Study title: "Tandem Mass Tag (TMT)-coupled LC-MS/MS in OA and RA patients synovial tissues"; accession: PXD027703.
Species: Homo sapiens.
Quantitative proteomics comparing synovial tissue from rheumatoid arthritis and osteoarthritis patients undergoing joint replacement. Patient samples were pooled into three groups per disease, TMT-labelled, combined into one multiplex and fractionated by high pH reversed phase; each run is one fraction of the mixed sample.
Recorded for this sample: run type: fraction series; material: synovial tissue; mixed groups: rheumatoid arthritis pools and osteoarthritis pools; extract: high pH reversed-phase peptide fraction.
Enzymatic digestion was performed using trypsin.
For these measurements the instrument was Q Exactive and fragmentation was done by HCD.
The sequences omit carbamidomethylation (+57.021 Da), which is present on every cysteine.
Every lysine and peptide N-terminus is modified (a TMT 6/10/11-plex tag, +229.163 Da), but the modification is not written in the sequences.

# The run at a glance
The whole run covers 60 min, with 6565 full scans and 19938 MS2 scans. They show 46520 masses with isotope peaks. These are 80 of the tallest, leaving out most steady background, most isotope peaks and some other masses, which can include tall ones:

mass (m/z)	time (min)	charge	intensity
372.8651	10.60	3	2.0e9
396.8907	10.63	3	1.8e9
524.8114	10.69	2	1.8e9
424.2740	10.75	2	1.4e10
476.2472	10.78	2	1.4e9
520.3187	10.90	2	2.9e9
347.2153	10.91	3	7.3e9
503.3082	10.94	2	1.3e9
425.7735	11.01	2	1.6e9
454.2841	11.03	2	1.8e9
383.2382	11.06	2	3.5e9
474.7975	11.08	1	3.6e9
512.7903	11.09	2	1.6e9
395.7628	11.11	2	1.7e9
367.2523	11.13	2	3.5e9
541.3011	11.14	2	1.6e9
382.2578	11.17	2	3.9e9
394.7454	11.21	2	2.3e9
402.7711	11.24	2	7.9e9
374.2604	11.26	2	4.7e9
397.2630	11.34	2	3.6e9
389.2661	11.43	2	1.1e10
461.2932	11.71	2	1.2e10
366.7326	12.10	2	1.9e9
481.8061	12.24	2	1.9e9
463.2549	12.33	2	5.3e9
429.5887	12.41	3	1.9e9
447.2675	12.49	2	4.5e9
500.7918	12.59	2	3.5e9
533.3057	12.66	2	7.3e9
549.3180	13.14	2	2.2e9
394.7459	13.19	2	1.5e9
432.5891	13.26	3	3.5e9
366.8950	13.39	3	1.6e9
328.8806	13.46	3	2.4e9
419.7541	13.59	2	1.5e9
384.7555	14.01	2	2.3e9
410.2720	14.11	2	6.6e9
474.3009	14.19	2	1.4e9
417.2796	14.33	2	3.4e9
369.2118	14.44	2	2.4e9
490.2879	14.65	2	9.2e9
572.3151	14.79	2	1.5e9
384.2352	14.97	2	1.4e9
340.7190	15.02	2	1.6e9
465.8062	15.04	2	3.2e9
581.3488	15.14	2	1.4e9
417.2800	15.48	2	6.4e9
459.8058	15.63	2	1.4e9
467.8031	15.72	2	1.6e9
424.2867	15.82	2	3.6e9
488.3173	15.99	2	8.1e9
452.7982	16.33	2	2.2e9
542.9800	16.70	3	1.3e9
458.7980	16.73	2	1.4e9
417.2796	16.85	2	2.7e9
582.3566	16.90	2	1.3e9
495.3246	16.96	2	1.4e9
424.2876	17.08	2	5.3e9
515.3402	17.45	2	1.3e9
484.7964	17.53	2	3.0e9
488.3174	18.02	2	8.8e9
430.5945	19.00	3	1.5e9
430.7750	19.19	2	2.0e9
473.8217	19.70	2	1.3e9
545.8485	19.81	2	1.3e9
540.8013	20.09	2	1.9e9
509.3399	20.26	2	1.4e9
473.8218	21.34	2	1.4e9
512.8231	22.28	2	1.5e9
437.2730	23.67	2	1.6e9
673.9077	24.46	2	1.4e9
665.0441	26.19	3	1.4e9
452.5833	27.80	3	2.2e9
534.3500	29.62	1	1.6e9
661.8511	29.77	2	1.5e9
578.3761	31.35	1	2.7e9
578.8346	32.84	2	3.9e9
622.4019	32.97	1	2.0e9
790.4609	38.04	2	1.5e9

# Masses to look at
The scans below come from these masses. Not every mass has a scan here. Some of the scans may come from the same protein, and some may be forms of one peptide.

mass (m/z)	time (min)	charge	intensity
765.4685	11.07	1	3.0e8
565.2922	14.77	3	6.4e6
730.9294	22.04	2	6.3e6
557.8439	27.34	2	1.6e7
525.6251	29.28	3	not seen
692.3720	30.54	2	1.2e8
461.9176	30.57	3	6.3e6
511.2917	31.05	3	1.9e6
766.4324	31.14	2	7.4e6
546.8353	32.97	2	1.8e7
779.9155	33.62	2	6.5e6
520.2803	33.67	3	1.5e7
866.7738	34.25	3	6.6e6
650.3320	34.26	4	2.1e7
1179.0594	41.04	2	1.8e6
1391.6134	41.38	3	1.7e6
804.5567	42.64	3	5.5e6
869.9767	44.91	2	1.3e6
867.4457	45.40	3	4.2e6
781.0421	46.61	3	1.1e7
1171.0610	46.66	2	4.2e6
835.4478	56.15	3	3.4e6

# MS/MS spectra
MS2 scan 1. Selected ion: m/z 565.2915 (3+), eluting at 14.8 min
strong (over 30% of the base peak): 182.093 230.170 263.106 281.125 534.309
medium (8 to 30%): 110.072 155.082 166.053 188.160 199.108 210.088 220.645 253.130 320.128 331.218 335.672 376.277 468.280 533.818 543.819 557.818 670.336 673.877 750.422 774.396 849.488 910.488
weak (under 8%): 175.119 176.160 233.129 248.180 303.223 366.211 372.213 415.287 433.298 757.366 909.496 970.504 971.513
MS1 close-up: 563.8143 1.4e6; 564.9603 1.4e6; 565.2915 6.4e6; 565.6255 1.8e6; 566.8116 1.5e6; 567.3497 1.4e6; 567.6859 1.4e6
Identified fragments:
m/z 110.072: H immonium
m/z 166.053: y1+
m/z 199.108: y2-CH4SO+
m/z 230.170: cleaved tag
m/z 263.106: y2+
m/z 303.223: a1+
m/z 320.128: y3+
m/z 331.218: b1+
m/z 335.672: b4++
m/z 468.280: b2+
m/z 557.818: b6++
m/z 670.336: b4+
m/z 757.366: b5+
Sequences that fit:
  THSDSKPYGPM(+15.99) [0.98]

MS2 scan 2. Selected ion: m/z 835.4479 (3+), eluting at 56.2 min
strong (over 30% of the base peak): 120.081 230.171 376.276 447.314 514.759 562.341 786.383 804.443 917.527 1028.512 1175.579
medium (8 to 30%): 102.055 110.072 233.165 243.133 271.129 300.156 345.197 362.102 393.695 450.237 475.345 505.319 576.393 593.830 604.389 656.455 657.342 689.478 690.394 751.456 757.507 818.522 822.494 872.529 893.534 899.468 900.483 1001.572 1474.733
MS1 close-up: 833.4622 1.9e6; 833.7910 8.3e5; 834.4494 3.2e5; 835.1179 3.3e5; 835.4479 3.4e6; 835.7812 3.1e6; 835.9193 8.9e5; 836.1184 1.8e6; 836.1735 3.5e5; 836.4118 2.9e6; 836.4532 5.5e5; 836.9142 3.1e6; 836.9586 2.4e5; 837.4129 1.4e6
Identified fragments:
m/z 102.055: E immonium
m/z 120.081: F immonium
m/z 230.171: cleaved tag
m/z 243.133: internal-EL
m/z 300.156: internal-IAD
m/z 345.197: b1+
m/z 376.276: y1+
m/z 447.314: y2+
m/z 562.341: y3+
m/z 657.342: b4+
m/z 690.394: y4+
m/z 786.383: b5+
m/z 804.443: y5+
m/z 899.468: b6+
m/z 917.527: y6+
m/z 1028.512: b7+
m/z 1175.579: b8+
m/z 1474.733: b11+
Sequences that fit:
  DPSQELEFIADILNQDAK [0.99]

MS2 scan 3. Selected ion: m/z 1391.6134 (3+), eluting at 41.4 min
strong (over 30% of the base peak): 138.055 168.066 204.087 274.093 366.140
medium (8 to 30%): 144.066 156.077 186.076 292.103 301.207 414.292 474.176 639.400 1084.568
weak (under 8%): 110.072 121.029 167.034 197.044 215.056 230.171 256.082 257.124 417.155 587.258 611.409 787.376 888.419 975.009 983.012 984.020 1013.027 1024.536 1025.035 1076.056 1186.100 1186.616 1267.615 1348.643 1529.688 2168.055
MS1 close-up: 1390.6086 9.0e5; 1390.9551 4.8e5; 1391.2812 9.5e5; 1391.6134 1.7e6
Identified fragments:
m/z 110.072: H immonium
m/z 138.055: HexNAc fragment
m/z 144.066: HexNAc fragment
m/z 156.077: y1+
m/z 168.066: HexNAc-2H2O
m/z 186.076: HexNAc-H2O
m/z 204.087: HexNAc
m/z 230.171: cleaved tag
m/z 257.124: y2+
m/z 274.093: NeuAc-H2O
m/z 292.103: NeuAc
m/z 301.207: b1+
m/z 366.140: HexHexNAc
m/z 414.292: b2+
m/z 417.155: y3+
m/z 474.176: y4+
m/z 587.258: y5+
m/z 611.409: a4+
m/z 639.400: b4+
m/z 787.376: y7+
m/z 888.419: y8+
m/z 1084.568: Y1++
m/z 1186.100: Y2++
Sequences that fit:
  ALPQPQNVTSLLGCTH plus an N-glycan near 2206 Da; its composition is open, taking the precursor as the M+2 isotope peak [0.90]

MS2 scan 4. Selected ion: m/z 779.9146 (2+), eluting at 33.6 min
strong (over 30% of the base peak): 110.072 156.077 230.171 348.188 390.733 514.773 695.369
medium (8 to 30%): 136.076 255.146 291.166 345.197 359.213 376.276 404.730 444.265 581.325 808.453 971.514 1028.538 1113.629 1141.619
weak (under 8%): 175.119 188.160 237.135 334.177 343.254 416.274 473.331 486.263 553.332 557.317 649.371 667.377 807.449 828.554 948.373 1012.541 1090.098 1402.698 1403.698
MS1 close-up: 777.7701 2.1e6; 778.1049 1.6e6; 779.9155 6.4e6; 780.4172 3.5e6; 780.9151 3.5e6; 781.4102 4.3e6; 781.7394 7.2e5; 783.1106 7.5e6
Identified fragments:
m/z 110.072: H immonium
m/z 136.076: Y immonium
m/z 156.077: y1+
m/z 230.171: cleaved tag
m/z 237.135: y2-H2O+
m/z 255.146: y2+
m/z 334.177: internal-IYG
m/z 345.197: b1+
m/z 404.730: b5++
m/z 416.274: a2+
m/z 444.265: b2+
m/z 486.263: b6++
m/z 514.773: b7++
m/z 553.332: a3+
m/z 581.325: b3+
m/z 667.377: a4+
m/z 695.369: b4+
m/z 808.453: b5+
m/z 971.514: b6+
m/z 1028.538: b7+
m/z 1113.629: a8+
m/z 1141.619: b8+
Sequences that fit:
  DVHNIYGLYVH [0.99]

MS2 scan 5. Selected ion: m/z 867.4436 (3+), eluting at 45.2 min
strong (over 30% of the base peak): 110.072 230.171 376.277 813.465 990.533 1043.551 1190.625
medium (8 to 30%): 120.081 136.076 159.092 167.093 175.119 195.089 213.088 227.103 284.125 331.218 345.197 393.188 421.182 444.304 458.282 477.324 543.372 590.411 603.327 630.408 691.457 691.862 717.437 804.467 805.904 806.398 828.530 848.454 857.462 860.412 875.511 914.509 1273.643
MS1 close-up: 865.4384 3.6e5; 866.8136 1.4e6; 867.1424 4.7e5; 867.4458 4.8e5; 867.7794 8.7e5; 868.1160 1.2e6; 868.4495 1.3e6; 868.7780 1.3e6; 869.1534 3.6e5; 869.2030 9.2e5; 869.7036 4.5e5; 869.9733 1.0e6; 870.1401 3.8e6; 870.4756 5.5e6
Identified fragments:
m/z 110.072: H immonium
m/z 120.081: F immonium
m/z 159.092: W immonium
m/z 167.093: internal-GH-CO
m/z 175.119: y1+
m/z 195.089: internal-GH
m/z 213.088: internal-DP
m/z 227.103: internal-PE
m/z 230.171: cleaved tag
m/z 284.125: internal-ADP
m/z 331.218: b1+
m/z 421.182: internal-PEGH
m/z 444.304: b2+
m/z 543.372: b3+
m/z 603.327: y4+
m/z 630.408: b4+
m/z 717.437: b5+
m/z 804.467: b6+
m/z 805.904: y13++
m/z 813.465: y6+
m/z 875.511: b7+
m/z 914.509: y7+
m/z 990.533: b8+
m/z 1043.551: y8+
m/z 1190.625: y9+
m/z 1273.643: b11+
Sequences that fit:
  TLVSSSADPEGHFETPIWIER [0.99]

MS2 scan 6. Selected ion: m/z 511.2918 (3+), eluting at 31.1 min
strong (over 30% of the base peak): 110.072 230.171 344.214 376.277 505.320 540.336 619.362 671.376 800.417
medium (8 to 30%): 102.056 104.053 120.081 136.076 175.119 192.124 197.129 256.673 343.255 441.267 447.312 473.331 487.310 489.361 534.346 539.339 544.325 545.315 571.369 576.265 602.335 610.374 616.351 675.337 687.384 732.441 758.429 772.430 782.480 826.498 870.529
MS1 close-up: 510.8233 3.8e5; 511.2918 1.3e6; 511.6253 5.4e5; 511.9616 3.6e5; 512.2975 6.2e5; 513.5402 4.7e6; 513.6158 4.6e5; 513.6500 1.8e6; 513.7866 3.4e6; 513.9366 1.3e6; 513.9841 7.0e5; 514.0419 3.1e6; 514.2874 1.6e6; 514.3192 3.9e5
Identified fragments:
m/z 102.056: E immonium
m/z 104.053: M immonium
m/z 197.129: internal-PV
m/z 230.171: cleaved tag
m/z 344.214: b1+
m/z 376.277: y1+
m/z 441.267: b2+
m/z 487.310: y2-H2O+
m/z 505.320: y2+
m/z 540.336: b3+
m/z 602.335: y3-NH3+
m/z 619.362: y3+
m/z 671.376: b4+
m/z 732.441: y4+
m/z 800.417: b5+
Sequences that fit:
  NPVMELNEK [0.99]

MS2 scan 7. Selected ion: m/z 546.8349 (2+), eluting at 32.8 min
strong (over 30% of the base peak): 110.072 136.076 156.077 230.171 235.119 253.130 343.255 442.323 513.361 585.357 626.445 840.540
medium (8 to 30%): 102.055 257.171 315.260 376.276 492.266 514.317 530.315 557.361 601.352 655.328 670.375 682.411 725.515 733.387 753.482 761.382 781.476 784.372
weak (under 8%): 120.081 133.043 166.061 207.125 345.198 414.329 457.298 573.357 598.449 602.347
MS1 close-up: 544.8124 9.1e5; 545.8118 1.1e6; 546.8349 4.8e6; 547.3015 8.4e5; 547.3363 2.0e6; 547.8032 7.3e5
Identified fragments:
m/z 110.072: H immonium
m/z 156.077: y1+
m/z 230.171: cleaved tag
m/z 235.119: y2-H2O+
m/z 253.130: y2+
m/z 315.260: a1+
m/z 343.255: b1+
m/z 414.329: a2+
m/z 442.323: b2+
m/z 513.361: b3+
m/z 598.449: a4+
m/z 626.445: b4+
m/z 725.515: b5+
m/z 840.540: b6+
Sequences that fit:
  LVAIVDPH [0.99]

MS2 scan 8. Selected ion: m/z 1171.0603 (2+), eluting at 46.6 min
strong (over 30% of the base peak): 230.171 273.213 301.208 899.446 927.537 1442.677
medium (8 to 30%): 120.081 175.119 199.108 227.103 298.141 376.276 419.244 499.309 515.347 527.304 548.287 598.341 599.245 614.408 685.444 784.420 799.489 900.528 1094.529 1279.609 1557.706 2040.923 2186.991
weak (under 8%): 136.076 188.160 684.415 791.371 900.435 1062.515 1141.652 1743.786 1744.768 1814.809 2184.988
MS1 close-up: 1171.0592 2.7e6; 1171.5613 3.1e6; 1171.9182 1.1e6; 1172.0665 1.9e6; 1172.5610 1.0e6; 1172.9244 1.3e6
Identified fragments:
m/z 120.081: F immonium
m/z 136.076: Y immonium
m/z 175.119: y1+
m/z 199.108: internal-PE-CO
m/z 227.103: internal-PE
m/z 230.171: cleaved tag
m/z 273.213: a1+
m/z 298.141: internal-PEA
m/z 301.208: b1+
m/z 419.244: y3+
m/z 499.309: a3+
m/z 527.304: b3+
m/z 548.287: y4+
m/z 598.341: b4+
m/z 599.245: internal-PEAWD
m/z 784.420: b5+
m/z 791.371: y6+
m/z 899.446: b6+
m/z 1062.515: b7+
m/z 1094.529: y9+
m/z 1279.609: y11+
m/z 1442.677: y12+
m/z 1557.706: y13+
m/z 1743.786: y14+
m/z 1814.809: y15+
m/z 2040.923: y17+
Sequences that fit:
  APEAWDYGQGFVNEEMIR [0.99]

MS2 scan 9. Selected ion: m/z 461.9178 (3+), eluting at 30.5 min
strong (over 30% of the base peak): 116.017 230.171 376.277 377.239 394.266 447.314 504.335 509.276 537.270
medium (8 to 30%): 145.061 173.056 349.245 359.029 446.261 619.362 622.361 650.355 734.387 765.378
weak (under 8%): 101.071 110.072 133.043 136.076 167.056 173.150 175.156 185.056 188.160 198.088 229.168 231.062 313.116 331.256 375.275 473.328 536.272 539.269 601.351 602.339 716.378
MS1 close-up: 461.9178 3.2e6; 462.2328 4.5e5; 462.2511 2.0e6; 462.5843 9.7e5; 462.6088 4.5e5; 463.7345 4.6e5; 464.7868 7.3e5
Identified fragments:
m/z 133.043: C(cam) immonium
m/z 145.061: internal-N(+0.98)G-CO
m/z 173.056: internal-N(+0.98)G
m/z 230.171: cleaved tag
m/z 231.062: internal-DN(+0.98)
m/z 349.245: a1+
m/z 376.277: y1+
m/z 377.239: b1+
m/z 447.314: y2+
m/z 504.335: y3+
m/z 509.276: a2+
m/z 537.270: b2+
m/z 601.351: y4-H2O+
m/z 602.339: y4-NH3+
m/z 619.362: y4+
m/z 622.361: a3+
m/z 650.355: b3+
m/z 716.378: y5-H2O+
m/z 734.387: y5+
m/z 765.378: b4+
Sequences that fit:
  FCLDN(+0.98)GAK [0.99]

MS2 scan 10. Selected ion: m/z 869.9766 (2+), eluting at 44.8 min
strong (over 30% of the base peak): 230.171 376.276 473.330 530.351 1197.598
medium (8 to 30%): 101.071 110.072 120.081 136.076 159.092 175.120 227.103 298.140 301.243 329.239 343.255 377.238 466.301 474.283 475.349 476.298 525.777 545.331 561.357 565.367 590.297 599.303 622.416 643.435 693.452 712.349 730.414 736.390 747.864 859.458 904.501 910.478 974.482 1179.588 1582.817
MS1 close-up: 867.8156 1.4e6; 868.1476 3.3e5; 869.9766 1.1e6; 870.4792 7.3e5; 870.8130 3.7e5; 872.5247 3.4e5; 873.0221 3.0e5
Identified fragments:
m/z 101.071: Q immonium
m/z 120.081: F immonium
m/z 230.171: cleaved tag
m/z 376.276: y1+
m/z 377.238: b1+
m/z 561.357: y3+
m/z 736.390: b4+
m/z 904.501: y6+
Sequences that fit:
  FVMEVEVDGQK [0.99]

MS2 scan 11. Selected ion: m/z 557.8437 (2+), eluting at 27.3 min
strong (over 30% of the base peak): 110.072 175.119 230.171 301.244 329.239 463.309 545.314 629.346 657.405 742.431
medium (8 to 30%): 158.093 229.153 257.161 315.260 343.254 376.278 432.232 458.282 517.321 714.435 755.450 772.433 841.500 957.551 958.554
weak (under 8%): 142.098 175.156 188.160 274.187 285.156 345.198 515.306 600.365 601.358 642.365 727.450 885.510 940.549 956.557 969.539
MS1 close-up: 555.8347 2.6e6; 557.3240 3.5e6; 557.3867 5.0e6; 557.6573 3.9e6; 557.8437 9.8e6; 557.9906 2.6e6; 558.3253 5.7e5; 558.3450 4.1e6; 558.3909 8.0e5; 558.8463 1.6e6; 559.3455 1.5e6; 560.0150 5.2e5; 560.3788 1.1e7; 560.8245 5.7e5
Identified fragments:
m/z 158.093: y1-NH3+
m/z 175.119: y1+
m/z 230.171: cleaved tag
m/z 257.161: y2-NH3+
m/z 274.187: y2+
m/z 285.156: internal-GNL
m/z 315.260: a1+
m/z 343.254: b1+
m/z 458.282: b2+
m/z 515.306: b3+
m/z 629.346: b4+
m/z 657.405: y6+
m/z 714.435: a5+
m/z 742.431: b5+
m/z 772.433: y7+
m/z 841.500: b6+
Sequences that fit:
  IDGNLVVR [0.99]

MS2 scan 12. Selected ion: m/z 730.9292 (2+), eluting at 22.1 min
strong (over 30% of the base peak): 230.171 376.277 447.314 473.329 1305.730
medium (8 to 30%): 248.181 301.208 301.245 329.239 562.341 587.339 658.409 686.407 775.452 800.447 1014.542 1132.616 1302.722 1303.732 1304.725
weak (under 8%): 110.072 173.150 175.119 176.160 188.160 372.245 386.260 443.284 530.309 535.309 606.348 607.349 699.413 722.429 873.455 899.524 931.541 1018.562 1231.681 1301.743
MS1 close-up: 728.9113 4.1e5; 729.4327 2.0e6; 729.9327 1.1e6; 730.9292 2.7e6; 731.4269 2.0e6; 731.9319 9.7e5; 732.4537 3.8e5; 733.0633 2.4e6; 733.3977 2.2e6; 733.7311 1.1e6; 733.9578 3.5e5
Identified fragments:
m/z 230.171: cleaved tag
m/z 301.245: a1+
m/z 329.239: b1+
m/z 376.277: y1+
m/z 386.260: b2+
m/z 1132.616: y8+
Sequences that fit:
  VGDIEERGK [0.35]
  RLQEEEAK [0.05]
  something else [0.60]
The evidence is split between these peptides.

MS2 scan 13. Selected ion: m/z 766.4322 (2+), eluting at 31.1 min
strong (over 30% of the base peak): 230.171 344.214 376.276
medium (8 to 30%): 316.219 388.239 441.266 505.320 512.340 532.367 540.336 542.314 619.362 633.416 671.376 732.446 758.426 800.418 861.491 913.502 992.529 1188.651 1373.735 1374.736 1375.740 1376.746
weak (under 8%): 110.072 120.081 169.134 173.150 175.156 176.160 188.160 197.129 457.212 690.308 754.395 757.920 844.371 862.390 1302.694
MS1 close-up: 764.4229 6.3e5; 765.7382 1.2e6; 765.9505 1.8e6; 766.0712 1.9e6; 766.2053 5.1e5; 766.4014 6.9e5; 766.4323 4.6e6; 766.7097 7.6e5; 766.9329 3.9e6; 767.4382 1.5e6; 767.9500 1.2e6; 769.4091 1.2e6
Same neutral mass as scan 6, at another charge and at about the same time. The peaks in common include that scan's b2+, b3+, b4+, b5+, y1+, y2+, y3+ and y4+.
Identified fragments:
m/z 169.134: internal-PV-CO
m/z 197.129: internal-PV
m/z 230.171: cleaved tag
m/z 316.219: a1+
m/z 344.214: b1+
m/z 376.276: y1+
m/z 441.266: b2+
m/z 457.212: internal-PVME
m/z 505.320: y2+
m/z 512.340: a3+
m/z 540.336: b3+
m/z 619.362: y3+
m/z 671.376: b4+
m/z 732.446: y4+
m/z 757.920: p-NH3++
m/z 758.426: p-NH3++ 13C
m/z 800.418: b5+
m/z 861.491: y5+
m/z 913.502: b6+
m/z 992.529: y6+
m/z 1188.651: y8+
Sequences that fit:
  NPVMELNEK [0.99]

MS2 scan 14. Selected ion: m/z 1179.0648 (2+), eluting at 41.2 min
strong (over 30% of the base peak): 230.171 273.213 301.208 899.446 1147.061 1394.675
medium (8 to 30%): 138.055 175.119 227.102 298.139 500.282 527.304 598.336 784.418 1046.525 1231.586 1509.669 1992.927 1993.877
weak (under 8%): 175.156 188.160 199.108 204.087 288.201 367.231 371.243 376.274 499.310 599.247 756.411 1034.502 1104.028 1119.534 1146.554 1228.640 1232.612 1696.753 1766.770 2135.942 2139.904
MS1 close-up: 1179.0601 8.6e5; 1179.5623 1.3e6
Compared with scan 8, the neutral mass is about 16.01 Da heavier. The peaks in common include scan 8's b1+, b3+, b4+, b5+, b6+ and y1+.
Identified fragments:
m/z 175.119: y1+
m/z 230.171: cleaved tag
m/z 273.213: a1+
m/z 288.201: y2+
m/z 298.139: internal-PEA
m/z 301.208: b1+
m/z 371.243: y3-CH4SO+
m/z 499.310: a3+
m/z 500.282: y4-CH4SO+
m/z 527.304: b3+
m/z 598.336: b4+
m/z 599.247: internal-PEAWD
m/z 784.418: b5+
m/z 899.446: b6+
m/z 1046.525: y9-CH4SO+
m/z 1119.534: b8+
m/z 1147.061: p-CH4SO++
m/z 1394.675: y12-CH4SO+
Sequences that fit:
  APEAWDYGQGFVNEEM(+15.99)IR [0.90]

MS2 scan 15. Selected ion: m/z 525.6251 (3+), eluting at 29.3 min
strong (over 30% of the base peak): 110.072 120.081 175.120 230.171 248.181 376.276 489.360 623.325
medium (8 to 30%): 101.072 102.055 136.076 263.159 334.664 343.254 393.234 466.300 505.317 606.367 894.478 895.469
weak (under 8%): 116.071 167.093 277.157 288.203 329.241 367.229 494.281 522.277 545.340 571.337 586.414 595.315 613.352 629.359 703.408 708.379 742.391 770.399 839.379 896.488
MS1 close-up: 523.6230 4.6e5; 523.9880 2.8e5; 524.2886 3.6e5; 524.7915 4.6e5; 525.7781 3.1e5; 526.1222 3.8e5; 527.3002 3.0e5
Identified fragments: none
Sequences that fit: unidentified

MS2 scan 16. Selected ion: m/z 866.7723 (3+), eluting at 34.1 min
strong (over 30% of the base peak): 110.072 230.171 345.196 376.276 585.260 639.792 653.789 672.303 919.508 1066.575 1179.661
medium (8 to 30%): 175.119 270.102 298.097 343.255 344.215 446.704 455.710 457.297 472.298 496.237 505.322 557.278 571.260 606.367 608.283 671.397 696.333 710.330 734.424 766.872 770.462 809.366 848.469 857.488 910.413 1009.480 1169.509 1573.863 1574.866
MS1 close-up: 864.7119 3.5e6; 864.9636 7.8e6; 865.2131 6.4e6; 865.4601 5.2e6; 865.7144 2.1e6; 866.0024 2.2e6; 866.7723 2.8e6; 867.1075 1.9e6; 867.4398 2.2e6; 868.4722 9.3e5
Identified fragments:
m/z 110.072: H immonium
m/z 230.171: cleaved tag
m/z 270.102: internal-CH-CO
m/z 298.097: internal-CH
m/z 345.196: b1+
m/z 376.276: y1+
m/z 446.704: b6-H2O++
m/z 455.710: b6++
m/z 496.237: b7-H2O++
m/z 505.322: y2+
m/z 557.278: b3+
m/z 585.260: b8++
m/z 606.367: y3+
m/z 653.789: b9++
m/z 672.303: b4+
m/z 710.330: b10++
m/z 734.424: y4+
m/z 766.872: b11++
m/z 809.366: b5+
m/z 848.469: y5+
m/z 910.413: b6+
m/z 919.508: y6+
m/z 1009.480: b7+
m/z 1066.575: y7+
m/z 1169.509: b8+
m/z 1179.661: y8+
Sequences that fit:
  DPDDHTVCHLLFANQTEK [0.99]

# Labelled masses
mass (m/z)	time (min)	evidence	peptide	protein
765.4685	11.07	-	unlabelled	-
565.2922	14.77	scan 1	THSDSKPYGPM(+15.99)	GANAB
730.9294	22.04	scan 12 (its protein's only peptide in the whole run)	VGDIEERGK (only a guess)	RPH3A, if the peptide is right (rests on one peptide)
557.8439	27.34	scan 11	IDGNLVVR	CYB5R3
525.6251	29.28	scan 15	unlabelled	-
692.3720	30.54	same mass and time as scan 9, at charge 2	FCLDN(+0.98)GAK	PGK1
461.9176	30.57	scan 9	FCLDN(+0.98)GAK	PGK1
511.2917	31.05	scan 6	NPVMELNEK	ILF3 (or a close relative)
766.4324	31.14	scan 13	NPVMELNEK	ILF3 (or a close relative)
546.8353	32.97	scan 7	LVAIVDPH	GANAB
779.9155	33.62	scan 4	DVHNIYGLYVH	GANAB
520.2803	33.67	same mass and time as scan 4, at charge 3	DVHNIYGLYVH	GANAB
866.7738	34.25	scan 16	DPDDHTVCHLLFANQTEK	CYB5R3
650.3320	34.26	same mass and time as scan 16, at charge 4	DPDDHTVCHLLFANQTEK	CYB5R3
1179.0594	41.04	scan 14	APEAWDYGQGFVNEEM(+15.99)IR	CYB5R3
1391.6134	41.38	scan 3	ALPQPQNVTSLLGCTH with an N-glycan of about 2206 Da, composition not settled, taking the precursor as the M+2 isotope peak	HPX
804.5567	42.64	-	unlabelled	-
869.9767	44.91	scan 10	FVMEVEVDGQK	ILF3 (or a close relative)
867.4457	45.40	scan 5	TLVSSSADPEGHFETPIWIER	GANAB
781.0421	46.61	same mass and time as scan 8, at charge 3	APEAWDYGQGFVNEEMIR	CYB5R3
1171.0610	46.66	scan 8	APEAWDYGQGFVNEEMIR	CYB5R3
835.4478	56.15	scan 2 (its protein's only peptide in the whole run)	DPSQELEFIADILNQDAK	FNTA (rests on one peptide)

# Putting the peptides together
- Scans 1, 4, 5 and 7: 4 peptides of Neutral alpha-glucosidase AB (GANAB, Q14697). These scans cover residues 232-242, 463-470, 570-580 and 871-891 of its 944 residues.
- Scans 6, 10 and 13: 2 peptides of Interleukin enhancer-binding factor 3 (ILF3, Q12906). These scans cover residues 527-535 and 555-565 of its 894 residues. Each could also come from a close relative.
- Scans 8, 11, 14 and 16: 3 peptides of NADH-cytochrome b5 reductase 3 (CYB5R3, P00387). These scans cover residues 85-92, 197-214 and 242-259 of its 301 residues.